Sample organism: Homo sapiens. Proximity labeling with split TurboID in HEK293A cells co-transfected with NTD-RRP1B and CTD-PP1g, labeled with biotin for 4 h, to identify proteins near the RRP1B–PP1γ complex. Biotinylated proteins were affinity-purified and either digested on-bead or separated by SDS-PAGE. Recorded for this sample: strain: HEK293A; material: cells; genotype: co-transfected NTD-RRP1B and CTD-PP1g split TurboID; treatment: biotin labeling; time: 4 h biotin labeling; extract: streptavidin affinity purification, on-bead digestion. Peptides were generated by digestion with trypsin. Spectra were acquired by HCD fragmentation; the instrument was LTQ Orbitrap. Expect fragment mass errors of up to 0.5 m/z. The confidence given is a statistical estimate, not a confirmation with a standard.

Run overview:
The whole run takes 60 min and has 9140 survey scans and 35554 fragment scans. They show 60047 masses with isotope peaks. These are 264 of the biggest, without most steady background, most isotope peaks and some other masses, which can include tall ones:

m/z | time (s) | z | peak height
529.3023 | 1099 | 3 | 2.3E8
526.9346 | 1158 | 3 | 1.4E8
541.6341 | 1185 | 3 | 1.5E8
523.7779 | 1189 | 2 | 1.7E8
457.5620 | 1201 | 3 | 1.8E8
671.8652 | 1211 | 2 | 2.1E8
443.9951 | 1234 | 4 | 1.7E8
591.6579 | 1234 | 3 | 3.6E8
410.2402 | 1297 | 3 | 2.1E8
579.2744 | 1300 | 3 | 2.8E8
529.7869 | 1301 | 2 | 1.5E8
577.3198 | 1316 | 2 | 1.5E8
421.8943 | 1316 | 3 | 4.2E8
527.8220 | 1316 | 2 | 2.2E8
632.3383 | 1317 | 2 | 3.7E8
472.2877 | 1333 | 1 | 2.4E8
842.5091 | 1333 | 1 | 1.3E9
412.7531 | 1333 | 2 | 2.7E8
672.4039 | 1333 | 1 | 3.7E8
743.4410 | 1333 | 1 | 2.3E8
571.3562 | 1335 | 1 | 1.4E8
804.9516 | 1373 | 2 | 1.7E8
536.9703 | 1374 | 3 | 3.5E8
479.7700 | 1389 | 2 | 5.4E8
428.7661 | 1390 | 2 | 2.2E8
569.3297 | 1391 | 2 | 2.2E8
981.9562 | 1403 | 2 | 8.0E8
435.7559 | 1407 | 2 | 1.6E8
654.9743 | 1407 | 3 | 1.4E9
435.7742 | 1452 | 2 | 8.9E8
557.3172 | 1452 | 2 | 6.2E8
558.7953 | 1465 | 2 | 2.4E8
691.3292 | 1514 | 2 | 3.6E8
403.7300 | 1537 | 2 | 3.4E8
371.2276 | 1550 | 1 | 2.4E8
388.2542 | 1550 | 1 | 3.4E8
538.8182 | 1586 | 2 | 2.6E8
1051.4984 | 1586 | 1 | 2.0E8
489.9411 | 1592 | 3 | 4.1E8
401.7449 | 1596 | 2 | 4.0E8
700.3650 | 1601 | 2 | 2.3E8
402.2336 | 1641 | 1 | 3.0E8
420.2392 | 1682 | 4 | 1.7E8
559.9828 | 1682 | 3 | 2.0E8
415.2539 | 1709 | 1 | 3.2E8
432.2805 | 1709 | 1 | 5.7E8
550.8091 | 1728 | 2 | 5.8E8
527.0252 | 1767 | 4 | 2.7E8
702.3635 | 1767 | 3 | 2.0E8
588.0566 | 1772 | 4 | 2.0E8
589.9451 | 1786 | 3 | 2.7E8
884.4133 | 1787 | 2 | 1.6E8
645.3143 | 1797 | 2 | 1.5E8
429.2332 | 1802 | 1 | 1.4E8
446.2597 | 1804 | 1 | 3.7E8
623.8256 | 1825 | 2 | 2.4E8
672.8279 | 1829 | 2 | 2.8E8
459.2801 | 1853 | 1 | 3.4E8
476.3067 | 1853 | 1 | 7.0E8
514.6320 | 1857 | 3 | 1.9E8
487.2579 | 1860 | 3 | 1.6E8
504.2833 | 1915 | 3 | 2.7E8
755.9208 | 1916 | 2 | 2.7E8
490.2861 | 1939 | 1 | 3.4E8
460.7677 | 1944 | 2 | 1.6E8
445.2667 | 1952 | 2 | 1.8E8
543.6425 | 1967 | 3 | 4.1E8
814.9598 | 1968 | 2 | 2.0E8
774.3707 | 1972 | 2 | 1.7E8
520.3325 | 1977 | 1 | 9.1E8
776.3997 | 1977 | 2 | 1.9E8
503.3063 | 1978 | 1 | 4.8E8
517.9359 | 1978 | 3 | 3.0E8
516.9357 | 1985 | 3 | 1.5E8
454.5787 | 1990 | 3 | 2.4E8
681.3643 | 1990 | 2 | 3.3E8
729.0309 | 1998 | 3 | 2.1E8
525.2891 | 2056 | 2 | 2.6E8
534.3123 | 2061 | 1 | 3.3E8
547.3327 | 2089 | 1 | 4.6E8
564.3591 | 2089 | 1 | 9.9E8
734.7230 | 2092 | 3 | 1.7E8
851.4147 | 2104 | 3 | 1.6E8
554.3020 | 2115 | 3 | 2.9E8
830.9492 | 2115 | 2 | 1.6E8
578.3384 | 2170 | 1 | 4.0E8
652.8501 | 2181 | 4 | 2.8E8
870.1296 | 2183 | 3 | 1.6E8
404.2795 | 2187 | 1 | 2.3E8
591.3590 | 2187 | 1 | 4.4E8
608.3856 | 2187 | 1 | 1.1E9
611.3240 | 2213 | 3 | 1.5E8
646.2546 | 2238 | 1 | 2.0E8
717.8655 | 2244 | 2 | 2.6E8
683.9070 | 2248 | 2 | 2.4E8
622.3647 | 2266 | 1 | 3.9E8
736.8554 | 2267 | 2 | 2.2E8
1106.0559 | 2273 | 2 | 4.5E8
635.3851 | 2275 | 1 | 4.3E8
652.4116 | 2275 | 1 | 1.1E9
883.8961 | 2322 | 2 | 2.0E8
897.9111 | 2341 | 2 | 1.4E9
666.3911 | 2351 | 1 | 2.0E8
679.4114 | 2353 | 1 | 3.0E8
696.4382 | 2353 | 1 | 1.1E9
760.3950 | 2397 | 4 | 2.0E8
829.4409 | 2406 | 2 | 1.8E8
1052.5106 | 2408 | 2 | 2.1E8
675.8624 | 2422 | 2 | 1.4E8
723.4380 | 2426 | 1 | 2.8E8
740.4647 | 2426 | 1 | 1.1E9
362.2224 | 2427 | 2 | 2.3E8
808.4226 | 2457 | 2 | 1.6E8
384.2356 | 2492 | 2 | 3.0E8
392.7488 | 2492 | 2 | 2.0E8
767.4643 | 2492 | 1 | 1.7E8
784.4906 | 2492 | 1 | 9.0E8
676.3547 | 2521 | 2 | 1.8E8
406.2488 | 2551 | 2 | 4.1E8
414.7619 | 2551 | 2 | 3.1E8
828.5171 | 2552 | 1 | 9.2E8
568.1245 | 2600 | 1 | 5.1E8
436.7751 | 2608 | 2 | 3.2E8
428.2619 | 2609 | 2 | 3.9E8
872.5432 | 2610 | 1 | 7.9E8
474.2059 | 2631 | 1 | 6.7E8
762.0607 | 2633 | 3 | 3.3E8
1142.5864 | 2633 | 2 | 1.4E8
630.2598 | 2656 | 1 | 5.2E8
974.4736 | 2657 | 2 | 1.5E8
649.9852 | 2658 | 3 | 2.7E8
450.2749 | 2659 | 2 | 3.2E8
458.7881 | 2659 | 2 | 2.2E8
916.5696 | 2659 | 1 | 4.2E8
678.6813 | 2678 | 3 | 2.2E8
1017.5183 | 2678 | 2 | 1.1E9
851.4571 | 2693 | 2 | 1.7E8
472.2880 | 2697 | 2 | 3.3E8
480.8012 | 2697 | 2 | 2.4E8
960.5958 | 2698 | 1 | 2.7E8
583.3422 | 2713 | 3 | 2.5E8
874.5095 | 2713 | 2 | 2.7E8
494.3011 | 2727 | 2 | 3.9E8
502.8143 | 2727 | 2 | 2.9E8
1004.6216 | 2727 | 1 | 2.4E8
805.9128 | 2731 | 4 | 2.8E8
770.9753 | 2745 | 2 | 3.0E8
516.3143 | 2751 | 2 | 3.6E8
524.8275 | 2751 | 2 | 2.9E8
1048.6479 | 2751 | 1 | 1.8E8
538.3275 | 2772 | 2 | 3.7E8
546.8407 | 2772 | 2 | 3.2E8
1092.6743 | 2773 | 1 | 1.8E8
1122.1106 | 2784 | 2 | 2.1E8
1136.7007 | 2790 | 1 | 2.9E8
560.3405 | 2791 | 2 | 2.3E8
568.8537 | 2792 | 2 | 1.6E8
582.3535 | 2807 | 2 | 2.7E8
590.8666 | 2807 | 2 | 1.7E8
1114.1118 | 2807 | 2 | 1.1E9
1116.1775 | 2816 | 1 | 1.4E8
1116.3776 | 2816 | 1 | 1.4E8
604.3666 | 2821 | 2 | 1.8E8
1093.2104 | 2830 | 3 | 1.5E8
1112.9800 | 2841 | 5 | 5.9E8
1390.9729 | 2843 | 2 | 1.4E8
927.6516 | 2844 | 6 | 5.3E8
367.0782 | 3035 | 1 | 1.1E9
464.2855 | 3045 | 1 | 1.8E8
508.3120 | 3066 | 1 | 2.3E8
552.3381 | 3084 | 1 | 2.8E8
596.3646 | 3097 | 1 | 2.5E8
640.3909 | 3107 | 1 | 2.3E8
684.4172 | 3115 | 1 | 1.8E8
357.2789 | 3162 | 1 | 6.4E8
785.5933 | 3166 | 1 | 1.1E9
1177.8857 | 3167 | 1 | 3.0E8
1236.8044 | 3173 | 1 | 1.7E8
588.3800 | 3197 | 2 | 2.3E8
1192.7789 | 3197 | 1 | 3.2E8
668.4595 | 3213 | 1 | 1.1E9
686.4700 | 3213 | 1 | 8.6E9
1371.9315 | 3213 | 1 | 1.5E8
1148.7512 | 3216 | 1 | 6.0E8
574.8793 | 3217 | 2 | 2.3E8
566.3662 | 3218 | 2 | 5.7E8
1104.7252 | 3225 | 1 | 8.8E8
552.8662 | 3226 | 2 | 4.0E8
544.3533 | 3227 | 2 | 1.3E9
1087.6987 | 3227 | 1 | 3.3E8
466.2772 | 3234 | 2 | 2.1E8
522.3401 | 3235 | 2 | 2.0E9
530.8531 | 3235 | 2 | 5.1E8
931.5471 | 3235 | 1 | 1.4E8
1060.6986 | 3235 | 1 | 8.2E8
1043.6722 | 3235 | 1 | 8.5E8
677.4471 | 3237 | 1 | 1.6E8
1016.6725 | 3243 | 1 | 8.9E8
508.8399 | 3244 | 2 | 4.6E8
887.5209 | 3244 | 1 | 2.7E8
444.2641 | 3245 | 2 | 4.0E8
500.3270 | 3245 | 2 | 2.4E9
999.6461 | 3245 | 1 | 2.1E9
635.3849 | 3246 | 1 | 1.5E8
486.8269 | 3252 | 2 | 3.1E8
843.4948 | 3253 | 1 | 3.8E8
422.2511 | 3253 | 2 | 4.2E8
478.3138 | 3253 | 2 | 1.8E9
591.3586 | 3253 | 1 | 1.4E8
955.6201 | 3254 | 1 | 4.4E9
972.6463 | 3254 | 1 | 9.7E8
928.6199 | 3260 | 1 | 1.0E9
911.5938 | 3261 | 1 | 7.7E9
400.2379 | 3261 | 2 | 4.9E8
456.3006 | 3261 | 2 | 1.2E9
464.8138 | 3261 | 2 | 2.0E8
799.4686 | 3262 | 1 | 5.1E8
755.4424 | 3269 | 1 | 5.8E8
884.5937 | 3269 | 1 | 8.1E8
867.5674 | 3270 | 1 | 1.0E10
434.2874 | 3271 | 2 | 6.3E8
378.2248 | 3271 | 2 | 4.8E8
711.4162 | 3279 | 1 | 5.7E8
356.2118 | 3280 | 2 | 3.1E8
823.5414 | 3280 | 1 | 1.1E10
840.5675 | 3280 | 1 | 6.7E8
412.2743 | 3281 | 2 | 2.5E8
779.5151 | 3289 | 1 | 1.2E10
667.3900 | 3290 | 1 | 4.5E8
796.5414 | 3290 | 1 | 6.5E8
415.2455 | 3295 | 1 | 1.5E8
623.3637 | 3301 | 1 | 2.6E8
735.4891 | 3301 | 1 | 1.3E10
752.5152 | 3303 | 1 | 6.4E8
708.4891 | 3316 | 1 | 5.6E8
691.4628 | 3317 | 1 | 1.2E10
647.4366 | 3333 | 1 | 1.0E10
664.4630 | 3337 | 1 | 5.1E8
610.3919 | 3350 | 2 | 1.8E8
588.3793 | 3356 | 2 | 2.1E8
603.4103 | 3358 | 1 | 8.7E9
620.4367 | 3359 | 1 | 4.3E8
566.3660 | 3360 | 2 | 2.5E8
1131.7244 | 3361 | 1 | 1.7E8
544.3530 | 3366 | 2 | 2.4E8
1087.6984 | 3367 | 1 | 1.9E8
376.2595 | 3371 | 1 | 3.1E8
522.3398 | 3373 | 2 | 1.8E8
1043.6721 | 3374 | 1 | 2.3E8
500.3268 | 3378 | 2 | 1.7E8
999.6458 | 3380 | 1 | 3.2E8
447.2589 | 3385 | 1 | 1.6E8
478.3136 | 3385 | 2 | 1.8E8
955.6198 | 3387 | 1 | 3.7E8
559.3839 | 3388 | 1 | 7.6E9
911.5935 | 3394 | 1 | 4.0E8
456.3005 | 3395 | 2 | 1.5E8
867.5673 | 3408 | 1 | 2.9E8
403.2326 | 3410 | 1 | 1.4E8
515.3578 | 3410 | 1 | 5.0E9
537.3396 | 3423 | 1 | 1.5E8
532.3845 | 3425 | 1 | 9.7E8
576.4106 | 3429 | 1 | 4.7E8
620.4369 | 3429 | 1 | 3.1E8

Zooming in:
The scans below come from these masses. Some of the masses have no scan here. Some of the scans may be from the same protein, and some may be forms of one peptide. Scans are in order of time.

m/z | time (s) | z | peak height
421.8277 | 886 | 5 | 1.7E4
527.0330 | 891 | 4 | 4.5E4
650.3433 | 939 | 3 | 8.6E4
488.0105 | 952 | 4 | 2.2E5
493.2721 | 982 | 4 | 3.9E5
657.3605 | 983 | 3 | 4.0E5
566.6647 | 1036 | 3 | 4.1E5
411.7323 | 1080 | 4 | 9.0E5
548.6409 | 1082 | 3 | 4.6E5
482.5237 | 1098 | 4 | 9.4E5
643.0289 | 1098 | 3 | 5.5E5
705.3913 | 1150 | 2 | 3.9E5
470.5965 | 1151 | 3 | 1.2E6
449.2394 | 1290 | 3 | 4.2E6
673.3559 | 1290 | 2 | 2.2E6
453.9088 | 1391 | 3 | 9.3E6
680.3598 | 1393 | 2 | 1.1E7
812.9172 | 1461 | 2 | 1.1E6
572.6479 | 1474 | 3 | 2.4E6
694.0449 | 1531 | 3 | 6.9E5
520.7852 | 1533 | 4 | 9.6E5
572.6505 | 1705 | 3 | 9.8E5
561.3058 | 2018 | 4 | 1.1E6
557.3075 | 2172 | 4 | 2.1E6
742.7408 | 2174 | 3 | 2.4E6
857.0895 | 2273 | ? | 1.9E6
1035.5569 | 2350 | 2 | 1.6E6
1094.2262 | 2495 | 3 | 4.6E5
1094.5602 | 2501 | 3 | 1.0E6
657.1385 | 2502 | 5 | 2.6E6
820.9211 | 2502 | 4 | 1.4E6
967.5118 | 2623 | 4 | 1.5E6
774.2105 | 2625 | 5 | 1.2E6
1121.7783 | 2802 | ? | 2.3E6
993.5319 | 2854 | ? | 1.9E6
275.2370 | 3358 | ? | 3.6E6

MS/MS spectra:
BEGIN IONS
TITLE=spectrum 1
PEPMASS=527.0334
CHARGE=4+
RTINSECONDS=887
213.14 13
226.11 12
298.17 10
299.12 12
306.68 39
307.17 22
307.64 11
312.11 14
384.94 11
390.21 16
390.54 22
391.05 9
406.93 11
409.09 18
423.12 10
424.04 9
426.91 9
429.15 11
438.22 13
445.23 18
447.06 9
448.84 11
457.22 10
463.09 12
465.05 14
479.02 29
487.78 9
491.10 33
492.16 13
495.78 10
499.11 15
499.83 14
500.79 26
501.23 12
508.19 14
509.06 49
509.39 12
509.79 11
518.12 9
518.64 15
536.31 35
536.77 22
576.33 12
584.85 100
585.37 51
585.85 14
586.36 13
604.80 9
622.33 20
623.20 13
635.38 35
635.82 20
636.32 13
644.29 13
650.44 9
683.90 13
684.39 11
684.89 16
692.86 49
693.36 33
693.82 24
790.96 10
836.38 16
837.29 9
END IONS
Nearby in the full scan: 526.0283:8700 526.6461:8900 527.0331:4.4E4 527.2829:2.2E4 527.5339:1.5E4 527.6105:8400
Interpretation: SPQPDPVDTPASTKQRPKR
Confidence in the match: high
Matched peaks: 509.06 is b10-H2O^2, 518.12 is b10^2, 536.31 is y9^2, 584.85 is y10^2, 622.33 is b6, 635.38 is y11^2, 684.39 is y5, 692.86 is y12^2, 790.96 is y14^2, 836.38 is b8, 837.29 is b8 13C

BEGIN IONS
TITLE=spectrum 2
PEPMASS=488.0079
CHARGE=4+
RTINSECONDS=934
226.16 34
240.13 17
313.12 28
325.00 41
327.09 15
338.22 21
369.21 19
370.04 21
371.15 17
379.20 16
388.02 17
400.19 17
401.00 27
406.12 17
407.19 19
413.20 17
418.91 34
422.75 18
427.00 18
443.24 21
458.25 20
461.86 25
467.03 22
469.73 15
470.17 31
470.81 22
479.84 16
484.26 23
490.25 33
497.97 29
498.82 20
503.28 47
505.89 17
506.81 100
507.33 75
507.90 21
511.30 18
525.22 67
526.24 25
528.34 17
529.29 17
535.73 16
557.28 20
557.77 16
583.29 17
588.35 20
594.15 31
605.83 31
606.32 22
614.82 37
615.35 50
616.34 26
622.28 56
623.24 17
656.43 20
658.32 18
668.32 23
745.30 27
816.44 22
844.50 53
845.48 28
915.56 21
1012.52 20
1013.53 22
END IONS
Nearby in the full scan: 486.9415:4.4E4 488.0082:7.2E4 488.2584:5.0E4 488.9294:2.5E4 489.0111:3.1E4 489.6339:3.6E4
Relative to scan 1, the neutral mass is about 156.10 Da lighter. Shared peaks include that scan's b6. Moved by the same mass, divided by the ion's charge: that scan's y5 to 528.34 (y4 here), y10^2 to 506.81 (y9^2 here), y11^2 to 557.28 (y10^2 here), y12^2 to 614.82 (y11^2 here).
Interpretation: SPQPDPVDTPASTKQRPK
Confidence in the match: high
Matched peaks: 226.16 is y2-H2O, 313.12 is b3, 400.19 is y3, 506.81 is y9^2, 511.30 is y4-NH3, 525.22 is b5, 526.24 is b5 13C, 528.34 is y4, 557.28 is y10^2, 614.82 is y11^2, 622.28 is b6, 623.24 is b6 13C, 656.43 is y5, 844.50 is y7, 845.48 is y7 13C, 915.56 is y8, 1012.52 is y9

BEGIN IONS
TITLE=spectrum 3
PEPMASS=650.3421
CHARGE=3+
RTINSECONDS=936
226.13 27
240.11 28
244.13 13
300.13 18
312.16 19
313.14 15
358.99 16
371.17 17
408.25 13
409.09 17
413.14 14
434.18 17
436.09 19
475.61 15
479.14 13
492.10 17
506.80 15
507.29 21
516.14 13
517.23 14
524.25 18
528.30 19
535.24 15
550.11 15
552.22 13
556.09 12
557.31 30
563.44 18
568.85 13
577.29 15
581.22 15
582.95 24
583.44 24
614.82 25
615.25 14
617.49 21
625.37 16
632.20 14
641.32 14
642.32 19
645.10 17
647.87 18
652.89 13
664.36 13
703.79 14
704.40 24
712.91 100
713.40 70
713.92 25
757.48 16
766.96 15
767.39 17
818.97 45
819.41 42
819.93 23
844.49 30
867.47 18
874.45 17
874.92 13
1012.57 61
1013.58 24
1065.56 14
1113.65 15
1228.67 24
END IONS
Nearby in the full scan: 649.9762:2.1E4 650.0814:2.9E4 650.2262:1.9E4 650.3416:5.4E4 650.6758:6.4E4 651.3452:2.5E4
The same neutral mass as scan 2, at another charge and at about the same time. The peaks in common include that scan's y4, y7, y9, y9^2, y10^2 and y11^2.
Interpretation: SPQPDPVDTPASTKQRPK
Confidence in the match: high
Matched peaks: 226.13 is y2-H2O, 244.13 is y2, 506.80 is y9^2, 528.30 is y4, 557.31 is y10^2, 614.82 is y11^2, 664.36 is y12^2, 712.91 is y13^2, 757.48 is y6, 818.97 is y15^2, 844.49 is y7, 1012.57 is y9, 1013.58 is y9 13C, 1113.65 is y10, 1228.67 is y11

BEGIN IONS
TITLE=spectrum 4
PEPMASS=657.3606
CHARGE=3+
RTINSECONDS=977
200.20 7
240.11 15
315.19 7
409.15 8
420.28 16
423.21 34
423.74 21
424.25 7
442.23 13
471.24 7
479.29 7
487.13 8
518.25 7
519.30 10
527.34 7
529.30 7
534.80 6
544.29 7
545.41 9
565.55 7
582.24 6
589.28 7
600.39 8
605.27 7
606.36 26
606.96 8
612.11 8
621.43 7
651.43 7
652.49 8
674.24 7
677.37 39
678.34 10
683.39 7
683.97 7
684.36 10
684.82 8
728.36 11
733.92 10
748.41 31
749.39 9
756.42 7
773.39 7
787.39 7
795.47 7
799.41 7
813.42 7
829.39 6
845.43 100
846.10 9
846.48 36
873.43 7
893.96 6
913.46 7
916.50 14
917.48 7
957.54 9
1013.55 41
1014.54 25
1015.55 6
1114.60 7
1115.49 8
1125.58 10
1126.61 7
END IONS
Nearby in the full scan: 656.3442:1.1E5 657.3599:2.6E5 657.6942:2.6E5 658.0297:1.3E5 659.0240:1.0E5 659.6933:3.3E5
Interpretation: ALKESAKQTPAPAASVTGSR
Confidence in the match: high
Matched peaks: 420.28 is y4, 423.21 is y9^2, 442.23 is b4, 479.29 is b9^2, 519.30 is y5, 529.30 is b5, 582.24 is b6-H2O, 589.28 is y6-NH3, 600.39 is b6, 606.36 is y6, 612.11 is b12^2, 677.37 is y7, 678.34 is y7 13C, 728.36 is b7, 748.41 is y8, 749.39 is y8 13C, 829.39 is y17^2, 845.43 is y9, 846.10 is b18-H2O^2, 916.50 is y10, 917.48 is y10 13C, 957.54 is b9, 1013.55 is y11, 1014.54 is y11 13C, 1114.60 is y12, 1125.58 is b11, 1126.61 is b11 13C

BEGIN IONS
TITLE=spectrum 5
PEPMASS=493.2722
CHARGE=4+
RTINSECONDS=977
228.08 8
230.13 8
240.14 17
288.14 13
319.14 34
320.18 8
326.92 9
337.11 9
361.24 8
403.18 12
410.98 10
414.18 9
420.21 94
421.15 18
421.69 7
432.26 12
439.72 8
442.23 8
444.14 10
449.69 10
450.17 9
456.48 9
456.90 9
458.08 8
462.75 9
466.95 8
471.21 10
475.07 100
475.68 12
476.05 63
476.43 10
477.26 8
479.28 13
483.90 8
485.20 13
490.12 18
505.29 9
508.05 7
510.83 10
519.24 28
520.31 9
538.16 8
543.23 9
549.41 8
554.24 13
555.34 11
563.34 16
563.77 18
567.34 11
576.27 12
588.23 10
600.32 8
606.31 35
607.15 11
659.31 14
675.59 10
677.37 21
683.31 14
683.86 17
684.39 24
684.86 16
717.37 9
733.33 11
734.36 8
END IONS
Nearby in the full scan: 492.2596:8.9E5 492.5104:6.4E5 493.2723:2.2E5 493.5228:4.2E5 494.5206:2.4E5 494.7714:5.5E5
The same neutral mass as scan 4, at another charge and at about the same time. Shared peaks include that scan's b4, b6, y4, y5, y6 and y7.
Interpretation: ALKESAKQTPAPAASVTGSR
Confidence in the match: fairly high
Matched peaks: 319.14 is y3, 403.18 is y4-NH3, 420.21 is y4, 421.15 is y4 13C, 442.23 is b4, 519.24 is y5, 520.31 is y5 13C, 563.34 is b11^2, 600.32 is b6, 606.31 is y6, 607.15 is y6 13C, 659.31 is y7-H2O, 677.37 is y7

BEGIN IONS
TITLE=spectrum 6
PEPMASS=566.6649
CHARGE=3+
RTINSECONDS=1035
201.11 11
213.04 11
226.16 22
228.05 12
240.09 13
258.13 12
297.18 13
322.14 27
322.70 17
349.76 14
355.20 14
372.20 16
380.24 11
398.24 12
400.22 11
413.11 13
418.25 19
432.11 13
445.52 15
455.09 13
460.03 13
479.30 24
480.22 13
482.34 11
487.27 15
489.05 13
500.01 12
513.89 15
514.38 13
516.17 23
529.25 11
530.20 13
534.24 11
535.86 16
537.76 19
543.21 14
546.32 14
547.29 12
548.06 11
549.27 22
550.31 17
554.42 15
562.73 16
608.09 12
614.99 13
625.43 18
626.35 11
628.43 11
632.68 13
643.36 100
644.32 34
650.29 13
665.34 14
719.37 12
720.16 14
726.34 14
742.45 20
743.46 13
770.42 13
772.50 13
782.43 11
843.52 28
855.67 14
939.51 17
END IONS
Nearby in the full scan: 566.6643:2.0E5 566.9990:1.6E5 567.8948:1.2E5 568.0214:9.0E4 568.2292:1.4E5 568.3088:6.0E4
Interpretation: IKKEQVETVPQATVK
Confidence in the match: high
Matched peaks: 400.22 is y4-H2O, 418.25 is y4, 482.34 is b4-NH3, 546.32 is y5, 643.36 is y6, 644.32 is y6 13C, 742.45 is y7, 843.52 is y8

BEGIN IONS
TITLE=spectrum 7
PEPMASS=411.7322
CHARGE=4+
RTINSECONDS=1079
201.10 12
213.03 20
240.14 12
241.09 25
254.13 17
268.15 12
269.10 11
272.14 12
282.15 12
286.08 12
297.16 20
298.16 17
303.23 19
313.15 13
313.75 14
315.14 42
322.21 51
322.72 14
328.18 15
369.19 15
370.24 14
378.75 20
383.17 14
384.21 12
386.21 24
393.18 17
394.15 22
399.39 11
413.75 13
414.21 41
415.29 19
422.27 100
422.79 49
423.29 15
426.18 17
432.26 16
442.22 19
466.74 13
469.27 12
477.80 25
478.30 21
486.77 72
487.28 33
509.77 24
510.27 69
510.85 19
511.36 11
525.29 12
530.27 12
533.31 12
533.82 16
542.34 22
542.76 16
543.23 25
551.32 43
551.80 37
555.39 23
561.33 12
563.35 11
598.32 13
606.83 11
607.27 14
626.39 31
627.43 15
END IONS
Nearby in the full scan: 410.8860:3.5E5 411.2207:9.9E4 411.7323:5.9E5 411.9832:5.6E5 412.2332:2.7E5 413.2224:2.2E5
Interpretation: KADVEEESLALRKR
Confidence in the match: high
Matched peaks: 303.23 is y2, 315.14 is b3, 322.21 is y5^2, 414.21 is b4, 422.27 is y7^2, 486.77 is y8^2, 543.23 is b5, 551.32 is y9^2

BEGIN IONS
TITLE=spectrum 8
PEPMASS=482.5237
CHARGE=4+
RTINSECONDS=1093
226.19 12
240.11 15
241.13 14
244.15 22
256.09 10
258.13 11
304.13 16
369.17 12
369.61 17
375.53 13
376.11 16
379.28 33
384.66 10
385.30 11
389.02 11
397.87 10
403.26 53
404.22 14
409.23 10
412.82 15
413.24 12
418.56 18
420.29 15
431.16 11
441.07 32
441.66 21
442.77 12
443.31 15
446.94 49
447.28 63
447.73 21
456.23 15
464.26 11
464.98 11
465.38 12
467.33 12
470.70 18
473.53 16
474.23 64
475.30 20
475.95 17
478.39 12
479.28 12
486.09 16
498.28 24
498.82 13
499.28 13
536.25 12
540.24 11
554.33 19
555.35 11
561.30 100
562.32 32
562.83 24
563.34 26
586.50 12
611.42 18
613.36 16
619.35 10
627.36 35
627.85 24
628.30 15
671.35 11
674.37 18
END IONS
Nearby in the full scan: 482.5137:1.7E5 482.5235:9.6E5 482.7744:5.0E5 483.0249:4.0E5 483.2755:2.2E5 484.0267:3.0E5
Interpretation: TRPRKEVKEELSAVER
Confidence in the match: high
Matched peaks: 258.13 is b2, 304.13 is y2, 403.26 is y3, 404.22 is y3 13C, 474.23 is y4, 475.30 is y4 13C, 498.28 is b8^2, 561.30 is y5, 562.32 is y5 13C, 562.83 is b9^2, 627.36 is b10^2, 674.37 is y6

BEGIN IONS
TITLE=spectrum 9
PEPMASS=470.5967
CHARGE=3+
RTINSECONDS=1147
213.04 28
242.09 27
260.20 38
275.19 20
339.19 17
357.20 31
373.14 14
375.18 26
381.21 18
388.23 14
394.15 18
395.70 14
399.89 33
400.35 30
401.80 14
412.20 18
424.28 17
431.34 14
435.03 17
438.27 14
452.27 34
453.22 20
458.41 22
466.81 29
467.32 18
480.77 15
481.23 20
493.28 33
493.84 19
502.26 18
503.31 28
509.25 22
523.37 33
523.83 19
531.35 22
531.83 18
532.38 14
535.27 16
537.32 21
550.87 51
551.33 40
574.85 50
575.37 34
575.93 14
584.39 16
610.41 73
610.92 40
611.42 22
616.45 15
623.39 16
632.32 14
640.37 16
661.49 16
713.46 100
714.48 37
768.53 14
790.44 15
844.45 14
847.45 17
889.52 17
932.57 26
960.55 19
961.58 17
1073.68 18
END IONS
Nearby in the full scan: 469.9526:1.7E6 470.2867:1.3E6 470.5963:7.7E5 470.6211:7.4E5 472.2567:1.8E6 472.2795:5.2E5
Interpretation: (-17.03)-QTPDSGKPLKISR
Confidence in the match: high
Matched peaks: 213.04 is b2, 357.20 is y6^2, 375.18 is y3, 399.89 is y11^3, 493.28 is y9^2, 503.31 is y4, 550.87 is y10^2, 574.85 is b11^2, 616.45 is y5, 713.46 is y6, 714.48 is y6 13C

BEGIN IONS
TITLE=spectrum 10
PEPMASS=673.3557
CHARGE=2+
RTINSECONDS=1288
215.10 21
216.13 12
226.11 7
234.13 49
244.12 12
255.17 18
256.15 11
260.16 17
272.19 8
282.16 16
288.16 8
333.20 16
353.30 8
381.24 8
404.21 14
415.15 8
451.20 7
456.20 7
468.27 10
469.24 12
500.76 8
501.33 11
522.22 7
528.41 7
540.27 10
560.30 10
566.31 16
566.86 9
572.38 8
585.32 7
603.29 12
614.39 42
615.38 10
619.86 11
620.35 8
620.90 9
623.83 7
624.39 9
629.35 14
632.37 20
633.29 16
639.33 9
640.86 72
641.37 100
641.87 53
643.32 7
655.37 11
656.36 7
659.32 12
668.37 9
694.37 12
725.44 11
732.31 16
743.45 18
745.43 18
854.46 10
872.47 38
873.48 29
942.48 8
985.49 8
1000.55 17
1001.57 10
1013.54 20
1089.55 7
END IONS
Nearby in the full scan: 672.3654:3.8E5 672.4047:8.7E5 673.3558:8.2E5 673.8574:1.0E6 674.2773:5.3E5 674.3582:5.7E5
Interpretation: VDMKEEPLAVSK
Confidence in the match: high
Matched peaks: 215.10 is b2, 234.13 is y2, 333.20 is y3, 404.21 is y4, 456.20 is b4-H2O, 500.76 is y9^2, 566.31 is y10^2, 585.32 is b5-H2O, 603.29 is b5, 614.39 is y6, 615.38 is y6 13C, 623.83 is y11^2, 725.44 is y7-H2O, 732.31 is b6, 743.45 is y7, 854.46 is y8-H2O, 872.47 is y8, 942.48 is b8, 985.49 is a9, 1000.55 is y9, 1001.57 is y9 13C, 1013.54 is b9

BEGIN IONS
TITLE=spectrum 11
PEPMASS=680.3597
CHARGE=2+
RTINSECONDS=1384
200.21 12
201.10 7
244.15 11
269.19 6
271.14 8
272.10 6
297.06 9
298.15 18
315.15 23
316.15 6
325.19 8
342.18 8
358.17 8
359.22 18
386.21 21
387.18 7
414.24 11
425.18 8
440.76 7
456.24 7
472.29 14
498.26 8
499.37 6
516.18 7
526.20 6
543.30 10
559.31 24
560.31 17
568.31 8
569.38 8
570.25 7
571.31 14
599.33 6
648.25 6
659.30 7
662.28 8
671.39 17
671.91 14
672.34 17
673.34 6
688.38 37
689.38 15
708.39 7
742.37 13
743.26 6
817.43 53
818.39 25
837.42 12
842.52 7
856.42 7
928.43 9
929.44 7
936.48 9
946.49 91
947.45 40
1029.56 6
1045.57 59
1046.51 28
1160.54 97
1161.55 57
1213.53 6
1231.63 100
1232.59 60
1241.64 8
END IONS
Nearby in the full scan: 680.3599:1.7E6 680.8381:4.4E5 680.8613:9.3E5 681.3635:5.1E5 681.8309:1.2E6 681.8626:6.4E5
Relative to scan 7, this peptide measures about 284.19 Da lighter. The peaks in common include scan 7's b3, b4 and b5.
Interpretation: KADVEEESLALR
Confidence in the match: high
Matched peaks: 200.21 is b2, 271.14 is y2-NH3, 297.06 is b3-H2O, 298.15 is b3-NH3, 315.15 is b3, 342.18 is y3-NH3, 359.22 is y3, 386.21 is a4, 414.24 is b4, 472.29 is y4, 526.20 is b5-NH3, 543.30 is b5, 559.31 is y5, 672.34 is b6, 673.34 is b6 13C, 688.38 is y6, 689.38 is y6 13C, 817.43 is y7, 818.39 is y7 13C, 928.43 is y8-H2O, 946.49 is y8, 947.45 is y8 13C, 1045.57 is y9, 1046.51 is y9 13C, 1160.54 is y10, 1161.55 is y10 13C, 1213.53 is y11-H2O, 1231.63 is y11, 1232.59 is y11 13C

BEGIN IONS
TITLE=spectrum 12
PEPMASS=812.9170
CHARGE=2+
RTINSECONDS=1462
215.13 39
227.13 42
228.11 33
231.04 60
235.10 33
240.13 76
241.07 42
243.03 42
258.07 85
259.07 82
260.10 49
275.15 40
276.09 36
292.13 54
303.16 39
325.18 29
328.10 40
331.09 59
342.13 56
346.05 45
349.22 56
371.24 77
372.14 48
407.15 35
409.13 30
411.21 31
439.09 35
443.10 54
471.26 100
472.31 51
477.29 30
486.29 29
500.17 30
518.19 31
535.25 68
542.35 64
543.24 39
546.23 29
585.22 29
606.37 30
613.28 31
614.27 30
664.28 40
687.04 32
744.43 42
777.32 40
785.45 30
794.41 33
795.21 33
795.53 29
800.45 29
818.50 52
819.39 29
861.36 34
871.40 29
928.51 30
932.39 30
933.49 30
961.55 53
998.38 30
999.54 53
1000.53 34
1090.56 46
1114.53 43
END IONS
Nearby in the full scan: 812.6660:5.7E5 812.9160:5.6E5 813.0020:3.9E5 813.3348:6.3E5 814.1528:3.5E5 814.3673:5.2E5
Interpretation: GKYKEELIEKMQE
Confidence in the match: high
Matched peaks: 349.22 is b3, 407.15 is y3, 477.29 is b4, 535.25 is y4, 606.37 is b5, 664.28 is y5, 777.32 is y6, 933.49 is a8, 961.55 is b8, 1090.56 is b9

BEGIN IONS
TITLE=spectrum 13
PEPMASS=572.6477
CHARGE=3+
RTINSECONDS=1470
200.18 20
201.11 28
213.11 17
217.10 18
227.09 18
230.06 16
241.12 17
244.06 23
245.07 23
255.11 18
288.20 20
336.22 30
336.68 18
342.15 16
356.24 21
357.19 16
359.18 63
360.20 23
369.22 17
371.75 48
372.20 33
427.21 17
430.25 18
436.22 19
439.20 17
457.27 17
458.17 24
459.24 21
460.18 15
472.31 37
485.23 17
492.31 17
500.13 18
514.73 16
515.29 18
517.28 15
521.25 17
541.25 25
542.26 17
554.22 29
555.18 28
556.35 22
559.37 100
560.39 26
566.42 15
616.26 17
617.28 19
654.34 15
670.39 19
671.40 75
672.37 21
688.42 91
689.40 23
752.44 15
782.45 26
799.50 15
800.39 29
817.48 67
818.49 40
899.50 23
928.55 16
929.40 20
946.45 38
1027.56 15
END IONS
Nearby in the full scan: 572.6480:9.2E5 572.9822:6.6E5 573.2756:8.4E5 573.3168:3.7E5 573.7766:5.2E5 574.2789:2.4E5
Against scan 11, this peptide measures about 356.22 Da heavier. Recurring here: scan 11's y3, y4, y5, y6, y7 and y8. Shifted by that mass: scan 11's b3 to 671.40 (b6 here), b5 to 899.50 (b8 here).
Interpretation: SLRKADVEEESLALR
Confidence in the match: high
Matched peaks: 201.11 is b2, 288.20 is y2, 336.22 is b6^2, 359.18 is y3, 472.31 is y4, 485.23 is b4, 559.37 is y5, 560.39 is y5 13C, 616.26 is y11^2, 654.34 is b6-NH3, 670.39 is y6-H2O or b12-H2O^2, 671.40 is b6, 672.37 is b6 13C, 688.42 is y6, 689.40 is y6 13C, 752.44 is b7-H2O, 817.48 is y7, 818.49 is y7 13C, 899.50 is b8, 946.45 is y8

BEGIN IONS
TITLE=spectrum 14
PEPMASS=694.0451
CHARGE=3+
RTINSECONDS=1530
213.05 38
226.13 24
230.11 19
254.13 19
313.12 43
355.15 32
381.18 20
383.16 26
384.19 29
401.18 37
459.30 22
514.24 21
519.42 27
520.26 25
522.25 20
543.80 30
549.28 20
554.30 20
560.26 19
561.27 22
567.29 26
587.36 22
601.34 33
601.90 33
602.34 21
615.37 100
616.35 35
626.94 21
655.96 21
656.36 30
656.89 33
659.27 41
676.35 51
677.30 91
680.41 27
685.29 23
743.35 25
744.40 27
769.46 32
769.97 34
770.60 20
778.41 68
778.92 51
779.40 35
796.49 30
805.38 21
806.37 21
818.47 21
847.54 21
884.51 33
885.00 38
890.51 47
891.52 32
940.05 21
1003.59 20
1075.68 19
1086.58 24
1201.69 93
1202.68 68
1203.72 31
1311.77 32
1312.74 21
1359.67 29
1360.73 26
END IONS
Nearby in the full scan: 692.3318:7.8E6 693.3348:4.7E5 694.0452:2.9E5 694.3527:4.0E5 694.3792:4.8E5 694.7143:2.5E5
Interpretation: SPQPDPVGTPTIFKPQSKR
Confidence in the match: fairly high
Matched peaks: 313.12 is b3, 519.42 is y14^3, 543.80 is y9-H2O^2, 601.34 is y10^2, 615.37 is y5, 616.35 is y5 13C, 680.41 is y12^2, 743.35 is y6, 778.92 is y14^2, 884.51 is y16^2, 890.51 is y7, 891.52 is y7 13C, 1003.59 is y8, 1201.69 is y10, 1202.68 is y10 13C, 1359.67 is y12, 1360.73 is y12 13C

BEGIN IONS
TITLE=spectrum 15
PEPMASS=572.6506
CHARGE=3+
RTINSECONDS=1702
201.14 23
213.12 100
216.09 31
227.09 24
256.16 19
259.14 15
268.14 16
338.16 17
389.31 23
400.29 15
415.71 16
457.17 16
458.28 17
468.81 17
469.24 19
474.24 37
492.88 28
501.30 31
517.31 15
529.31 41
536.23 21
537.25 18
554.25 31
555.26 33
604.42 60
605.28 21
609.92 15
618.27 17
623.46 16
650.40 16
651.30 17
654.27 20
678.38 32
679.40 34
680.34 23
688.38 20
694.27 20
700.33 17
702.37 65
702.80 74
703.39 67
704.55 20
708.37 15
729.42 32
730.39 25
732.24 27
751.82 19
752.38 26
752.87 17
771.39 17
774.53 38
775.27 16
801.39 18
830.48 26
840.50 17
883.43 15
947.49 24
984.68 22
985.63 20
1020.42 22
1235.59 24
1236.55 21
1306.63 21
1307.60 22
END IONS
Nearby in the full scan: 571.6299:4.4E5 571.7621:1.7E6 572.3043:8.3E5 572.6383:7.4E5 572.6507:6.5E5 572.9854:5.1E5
Relative to scan 10, the neutral mass is about 370.23 Da heavier. The peaks in common include scan 10's b6. Moved by the same mass: that scan's y2 to 604.42 (y5 here), y3 to 703.39 (y6 here), y4 to 774.53 (y7 here), y6 to 984.68 (y9 here).
Interpretation: VDMKEEPLAVSKLTR
Confidence in the match: high
Matched peaks: 389.31 is y3, 474.24 is b4, 492.88 is y9^2, 501.30 is y13^3, 517.31 is y4, 604.42 is y5, 605.28 is y5 13C, 703.39 is y6, 704.55 is y6 13C, 732.24 is b6, 771.39 is b14^2, 774.53 is y7, 984.68 is y9

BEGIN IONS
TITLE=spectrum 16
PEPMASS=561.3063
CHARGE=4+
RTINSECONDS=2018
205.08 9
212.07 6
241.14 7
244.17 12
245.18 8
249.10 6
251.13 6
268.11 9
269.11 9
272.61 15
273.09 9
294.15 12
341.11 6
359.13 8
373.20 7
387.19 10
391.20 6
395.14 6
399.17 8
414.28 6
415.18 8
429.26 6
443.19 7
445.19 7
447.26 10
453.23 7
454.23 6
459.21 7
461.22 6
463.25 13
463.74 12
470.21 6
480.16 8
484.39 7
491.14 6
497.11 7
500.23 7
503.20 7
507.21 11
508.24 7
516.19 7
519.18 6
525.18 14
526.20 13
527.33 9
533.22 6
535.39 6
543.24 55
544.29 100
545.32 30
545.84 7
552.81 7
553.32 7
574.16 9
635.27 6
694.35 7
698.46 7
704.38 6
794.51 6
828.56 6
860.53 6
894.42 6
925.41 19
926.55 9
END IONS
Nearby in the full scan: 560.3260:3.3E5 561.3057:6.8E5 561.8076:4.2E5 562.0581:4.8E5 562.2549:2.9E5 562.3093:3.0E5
Interpretation: AFM(+15.99)GTPVQKLDLPGNLPGSKR
Confidence in the match: fairly high
Matched peaks: 272.61 is y5^2, 373.20 is y3-NH3, 429.26 is y4-H2O, 447.26 is y4, 463.25 is y9^2, 544.29 is y5, 828.56 is y8, 925.41 is y9, 926.55 is y9 13C

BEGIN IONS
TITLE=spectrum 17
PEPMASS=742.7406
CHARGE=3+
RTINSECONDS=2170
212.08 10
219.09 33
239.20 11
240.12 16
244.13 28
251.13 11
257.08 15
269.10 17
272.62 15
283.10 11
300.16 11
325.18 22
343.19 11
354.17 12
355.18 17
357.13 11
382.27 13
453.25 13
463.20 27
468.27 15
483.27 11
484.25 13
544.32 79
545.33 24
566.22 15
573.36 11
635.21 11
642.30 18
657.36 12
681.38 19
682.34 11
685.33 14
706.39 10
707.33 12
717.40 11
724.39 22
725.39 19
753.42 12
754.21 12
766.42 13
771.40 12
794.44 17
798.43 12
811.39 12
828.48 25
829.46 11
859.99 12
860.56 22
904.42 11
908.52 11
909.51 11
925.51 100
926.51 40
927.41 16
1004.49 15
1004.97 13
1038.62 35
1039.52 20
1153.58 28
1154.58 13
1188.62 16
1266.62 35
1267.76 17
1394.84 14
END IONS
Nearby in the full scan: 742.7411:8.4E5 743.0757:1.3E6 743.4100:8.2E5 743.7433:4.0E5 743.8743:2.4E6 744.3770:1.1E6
Compared with scan 16, this peptide measures about 16.00 Da lighter. Shared peaks include scan 16's y5, y5^2, y8 and y9.
Interpretation: AFMGTPVQKLDLPGNLPGSKR
Confidence in the match: high
Matched peaks: 219.09 is b2, 272.62 is y5^2, 544.32 is y5, 545.33 is y5 13C, 642.30 is b12-H2O^2, 657.36 is y6, 771.40 is y7, 811.39 is y15^2 or y8-NH3, 828.48 is y8, 829.46 is y8 13C, 859.99 is y16^2, 908.52 is y9-NH3, 925.51 is y9, 926.51 is y9 13C, 1004.49 is y19^2, 1038.62 is y10, 1039.52 is y10 13C, 1153.58 is y11, 1154.58 is y11 13C, 1188.62 is b11, 1266.62 is y12, 1267.76 is y12 13C, 1394.84 is y13

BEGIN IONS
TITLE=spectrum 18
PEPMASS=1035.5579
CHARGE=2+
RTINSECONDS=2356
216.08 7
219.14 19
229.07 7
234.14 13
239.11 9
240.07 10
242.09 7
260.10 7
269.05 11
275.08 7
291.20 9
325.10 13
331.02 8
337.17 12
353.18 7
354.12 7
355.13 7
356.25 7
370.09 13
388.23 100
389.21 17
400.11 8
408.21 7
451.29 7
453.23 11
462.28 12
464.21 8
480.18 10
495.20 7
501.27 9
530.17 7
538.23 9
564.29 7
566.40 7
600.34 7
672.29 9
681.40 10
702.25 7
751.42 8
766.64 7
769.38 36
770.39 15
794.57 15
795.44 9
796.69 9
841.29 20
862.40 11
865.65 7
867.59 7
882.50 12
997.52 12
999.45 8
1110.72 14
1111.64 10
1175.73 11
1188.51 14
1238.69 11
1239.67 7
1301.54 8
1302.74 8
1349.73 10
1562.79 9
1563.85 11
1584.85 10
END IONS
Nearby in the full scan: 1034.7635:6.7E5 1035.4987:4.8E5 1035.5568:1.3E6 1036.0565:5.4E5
Relative to scan 17, the neutral mass is about 156.10 Da lighter. Recurring here: scan 17's b2 and b11. Shifted by that mass: that scan's y5 to 388.23 (y4 here), y6 to 501.27 (y5 here), y8 to 672.29 (y7 here), y9 to 769.38 (y8 here), y10 to 882.50 (y9 here).
Interpretation: AFMGTPVQKLDLPGNLPGSK
Confidence in the match: high
Matched peaks: 216.08 is y2-H2O, 219.14 is b2, 234.14 is y2, 291.20 is y3, 388.23 is y4, 480.18 is a5, 501.27 is y5, 672.29 is y7, 751.42 is y8-H2O, 769.38 is y8, 770.39 is y8 13C, 882.50 is y9, 997.52 is y10, 1110.72 is y11, 1111.64 is y11 13C, 1188.51 is b11, 1238.69 is y12, 1239.67 is y12 13C, 1349.73 is y13-NH3, 1562.79 is y15, 1563.85 is y15 13C

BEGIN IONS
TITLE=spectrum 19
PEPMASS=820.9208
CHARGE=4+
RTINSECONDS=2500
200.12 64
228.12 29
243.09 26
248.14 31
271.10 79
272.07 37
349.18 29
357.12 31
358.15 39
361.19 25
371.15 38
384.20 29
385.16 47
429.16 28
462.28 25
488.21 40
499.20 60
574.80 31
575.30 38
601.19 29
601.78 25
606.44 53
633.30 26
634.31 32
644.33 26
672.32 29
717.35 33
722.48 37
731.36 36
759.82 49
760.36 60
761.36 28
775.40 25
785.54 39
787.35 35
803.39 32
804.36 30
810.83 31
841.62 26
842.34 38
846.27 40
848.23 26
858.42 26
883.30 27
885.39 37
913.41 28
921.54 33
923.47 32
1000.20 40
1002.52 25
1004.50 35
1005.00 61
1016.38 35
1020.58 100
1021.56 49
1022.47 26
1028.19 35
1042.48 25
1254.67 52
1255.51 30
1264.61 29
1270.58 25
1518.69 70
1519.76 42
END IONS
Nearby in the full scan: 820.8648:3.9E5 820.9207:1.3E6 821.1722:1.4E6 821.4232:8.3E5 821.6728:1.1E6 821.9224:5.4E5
Interpretation: AQALEDLAGFKELFQTPGTDKPTTDEKTTK
Confidence in the match: high
Matched peaks: 200.12 is b2, 243.09 is a3, 248.14 is y2, 271.10 is b3, 349.18 is y3, 361.19 is y6^2, 384.20 is b4, 462.28 is y8^2, 574.80 is y10^2, 606.44 is y5, 810.83 is y15^2, 841.62 is y23-H2O^3 or a9, 885.39 is y24^3, 923.47 is y8, 1002.52 is y9-H2O, 1005.00 is y18^2, 1016.38 is b10, 1020.58 is y9, 1021.56 is y9 13C, 1028.19 is y28^3, 1270.58 is y23^2, 1518.69 is y14, 1519.76 is y14 13C

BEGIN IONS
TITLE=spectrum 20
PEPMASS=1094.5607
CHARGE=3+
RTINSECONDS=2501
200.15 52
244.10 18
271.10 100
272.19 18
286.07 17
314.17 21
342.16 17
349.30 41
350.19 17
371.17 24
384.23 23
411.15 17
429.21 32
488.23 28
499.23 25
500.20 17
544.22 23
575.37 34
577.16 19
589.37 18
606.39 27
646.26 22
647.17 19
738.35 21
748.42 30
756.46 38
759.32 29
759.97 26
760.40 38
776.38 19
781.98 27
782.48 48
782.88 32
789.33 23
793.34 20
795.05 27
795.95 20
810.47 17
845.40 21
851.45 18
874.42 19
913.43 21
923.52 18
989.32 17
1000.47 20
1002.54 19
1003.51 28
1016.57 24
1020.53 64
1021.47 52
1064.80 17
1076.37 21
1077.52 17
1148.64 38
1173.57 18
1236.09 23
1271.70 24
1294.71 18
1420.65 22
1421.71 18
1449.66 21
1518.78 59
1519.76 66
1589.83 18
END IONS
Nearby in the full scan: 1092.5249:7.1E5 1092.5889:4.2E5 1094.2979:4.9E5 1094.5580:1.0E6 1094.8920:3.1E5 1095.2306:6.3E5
Interpretation: AQALEDLAGFKELFQTPGTDKPTTDEKTTK via the M+1 peak
Confidence in the match: fairly high
Matched peaks: 200.15 is b2, 271.10 is b3, 349.30 is y3, 371.17 is b7^2, 384.23 is b4, 589.37 is y5-NH3, 606.39 is y5, 759.97 is y14^2, 810.47 is y15^2, 851.45 is b9-H2O, 874.42 is y16^2, 923.52 is y8, 1002.54 is y9-H2O, 1003.51 is y9-NH3, 1016.57 is b10, 1020.53 is y9, 1021.47 is y9 13C, 1148.64 is y10, 1271.70 is b24-H2O^2, 1421.71 is y13, 1449.66 is y26^2, 1518.78 is y14, 1519.76 is y14 13C

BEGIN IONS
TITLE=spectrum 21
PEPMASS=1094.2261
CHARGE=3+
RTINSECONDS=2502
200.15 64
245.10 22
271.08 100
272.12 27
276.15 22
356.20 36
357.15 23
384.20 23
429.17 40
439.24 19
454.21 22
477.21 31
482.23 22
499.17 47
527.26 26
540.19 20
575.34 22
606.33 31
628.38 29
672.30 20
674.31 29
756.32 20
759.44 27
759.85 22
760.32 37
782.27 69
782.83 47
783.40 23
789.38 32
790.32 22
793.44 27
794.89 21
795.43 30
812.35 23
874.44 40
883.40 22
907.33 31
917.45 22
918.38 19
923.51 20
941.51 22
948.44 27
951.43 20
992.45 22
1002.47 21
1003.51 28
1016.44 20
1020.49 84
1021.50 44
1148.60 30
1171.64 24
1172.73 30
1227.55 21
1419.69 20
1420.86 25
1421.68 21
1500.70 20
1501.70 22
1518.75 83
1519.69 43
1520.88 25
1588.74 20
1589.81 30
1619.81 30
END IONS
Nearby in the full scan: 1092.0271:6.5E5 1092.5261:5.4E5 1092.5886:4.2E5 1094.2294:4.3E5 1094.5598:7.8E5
Same neutral mass as scan 19, at another charge and at about the same time. The peaks in common include scan 19's b2, b3, b4, b10, y5, y8, y9 and y14.
Interpretation: AQALEDLAGFKELFQTPGTDKPTTDEKTTK
Confidence in the match: high
Matched peaks: 200.15 is b2, 271.08 is b3, 356.20 is a4, 384.20 is b4, 477.21 is y4, 606.33 is y5, 628.38 is b6, 759.85 is y14^2, 812.35 is b8, 874.44 is y16^2, 923.51 is y8, 948.44 is y17^2, 1002.47 is y9-H2O, 1003.51 is y9-NH3, 1016.44 is b10, 1020.49 is y9, 1021.50 is y9 13C, 1148.60 is y10, 1421.68 is y13, 1500.70 is y14-H2O, 1501.70 is y14-NH3, 1518.75 is y14, 1519.69 is y14 13C, 1619.81 is y15

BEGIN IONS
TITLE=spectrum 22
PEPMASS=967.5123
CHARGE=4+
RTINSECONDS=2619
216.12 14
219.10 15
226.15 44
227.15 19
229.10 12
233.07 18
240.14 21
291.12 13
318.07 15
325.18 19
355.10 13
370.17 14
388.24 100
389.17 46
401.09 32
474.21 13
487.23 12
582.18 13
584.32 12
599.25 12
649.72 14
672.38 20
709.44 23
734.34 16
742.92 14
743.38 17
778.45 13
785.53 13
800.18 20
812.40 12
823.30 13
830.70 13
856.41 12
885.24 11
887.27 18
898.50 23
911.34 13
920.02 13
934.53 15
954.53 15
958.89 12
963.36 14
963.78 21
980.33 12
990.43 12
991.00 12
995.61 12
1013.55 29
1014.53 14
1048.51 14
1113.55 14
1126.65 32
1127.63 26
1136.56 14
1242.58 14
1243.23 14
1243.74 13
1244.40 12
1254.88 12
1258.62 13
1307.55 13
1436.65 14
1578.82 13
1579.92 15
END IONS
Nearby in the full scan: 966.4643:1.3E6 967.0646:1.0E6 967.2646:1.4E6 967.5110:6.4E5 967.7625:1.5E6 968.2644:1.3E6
Interpretation: AMDTPKPAVSDEKNINTFVETPVQKLDLLGNLPGSK
Confidence in the match: high
Matched peaks: 216.12 is y2-H2O, 291.12 is y3, 318.07 is b3, 370.17 is y4-H2O, 388.24 is y4, 401.09 is b4-H2O, 672.38 is y7, 742.92 is b14^2, 785.53 is y8, 812.40 is b8, 856.41 is b16^2, 898.50 is y9, 911.34 is b9, 954.53 is y18^2, 1013.55 is y10, 1014.53 is y10 13C, 1113.55 is b11, 1126.65 is y11, 1127.63 is y11 13C, 1242.58 is b12, 1243.23 is b23^2, 1254.88 is y12, 1578.82 is y15

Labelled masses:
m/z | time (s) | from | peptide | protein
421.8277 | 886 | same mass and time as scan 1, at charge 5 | SPQPDPVDTPASTKQRPKR | MKI67
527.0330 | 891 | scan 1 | SPQPDPVDTPASTKQRPKR | MKI67
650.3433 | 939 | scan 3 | SPQPDPVDTPASTKQRPK | MKI67
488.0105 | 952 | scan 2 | SPQPDPVDTPASTKQRPK | MKI67
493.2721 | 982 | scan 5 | ALKESAKQTPAPAASVTGSR | MKI67
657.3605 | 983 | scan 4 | ALKESAKQTPAPAASVTGSR | MKI67
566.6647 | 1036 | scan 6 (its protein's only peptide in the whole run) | IKKEQVETVPQATVK | NSD3 (rests on one peptide)
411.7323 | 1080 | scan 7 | KADVEEESLALRKR | MKI67
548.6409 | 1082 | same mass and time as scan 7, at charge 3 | KADVEEESLALRKR | MKI67
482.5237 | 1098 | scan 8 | TRPRKEVKEELSAVER | MKI67
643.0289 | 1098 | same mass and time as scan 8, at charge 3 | TRPRKEVKEELSAVER | MKI67
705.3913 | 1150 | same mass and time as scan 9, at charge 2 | (-17.03)-QTPDSGKPLKISR | MKI67
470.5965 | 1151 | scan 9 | (-17.03)-QTPDSGKPLKISR | MKI67
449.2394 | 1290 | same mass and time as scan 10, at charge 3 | VDMKEEPLAVSK | MKI67
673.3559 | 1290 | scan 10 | VDMKEEPLAVSK | MKI67
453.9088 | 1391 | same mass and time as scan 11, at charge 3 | KADVEEESLALR | MKI67
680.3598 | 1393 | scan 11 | KADVEEESLALR | MKI67
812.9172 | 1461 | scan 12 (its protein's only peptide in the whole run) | GKYKEELIEKMQE | RPL26L1 (rests on one peptide)
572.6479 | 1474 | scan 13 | SLRKADVEEESLALR | MKI67
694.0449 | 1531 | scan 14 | SPQPDPVGTPTIFKPQSKR | MKI67
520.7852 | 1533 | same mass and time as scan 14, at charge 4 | SPQPDPVGTPTIFKPQSKR | MKI67
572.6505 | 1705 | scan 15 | VDMKEEPLAVSKLTR | MKI67
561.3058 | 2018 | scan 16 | AFM(+15.99)GTPVQKLDLPGNLPGSKR | MKI67
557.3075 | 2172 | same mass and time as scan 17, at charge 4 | AFMGTPVQKLDLPGNLPGSKR | MKI67
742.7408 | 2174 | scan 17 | AFMGTPVQKLDLPGNLPGSKR | MKI67
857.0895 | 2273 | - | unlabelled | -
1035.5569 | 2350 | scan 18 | AFMGTPVQKLDLPGNLPGSK | MKI67
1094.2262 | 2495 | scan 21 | AQALEDLAGFKELFQTPGTDKPTTDEKTTK | MKI67
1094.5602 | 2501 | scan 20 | AQALEDLAGFKELFQTPGTDKPTTDEKTTK via the M+1 peak | MKI67
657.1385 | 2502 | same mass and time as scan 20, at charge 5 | AQALEDLAGFKELFQTPGTDKPTTDEKTTK via the M+1 peak | MKI67
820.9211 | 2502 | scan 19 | AQALEDLAGFKELFQTPGTDKPTTDEKTTK | MKI67
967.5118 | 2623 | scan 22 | AMDTPKPAVSDEKNINTFVETPVQKLDLLGNLPGSK | MKI67
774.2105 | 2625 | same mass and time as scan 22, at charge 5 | AMDTPKPAVSDEKNINTFVETPVQKLDLLGNLPGSK | MKI67
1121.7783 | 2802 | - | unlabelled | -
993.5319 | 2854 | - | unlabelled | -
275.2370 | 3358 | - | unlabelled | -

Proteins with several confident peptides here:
- Scans 1, 2, 3, 4, 5, 7, 8, 9, 10, 11, 13, 14, 15, 16, 17, 18, 19, 20, 21 and 22: 15 peptides of Proliferation marker protein Ki-67 (MKI67, P46013). These scans cover residues 2223-2258, 2281-2301, 2310-2339, 2344-2362, 2386-2421, 2489-2503, 2606-2621, 2765-2784 and 2948-2960 of its 3256 residues.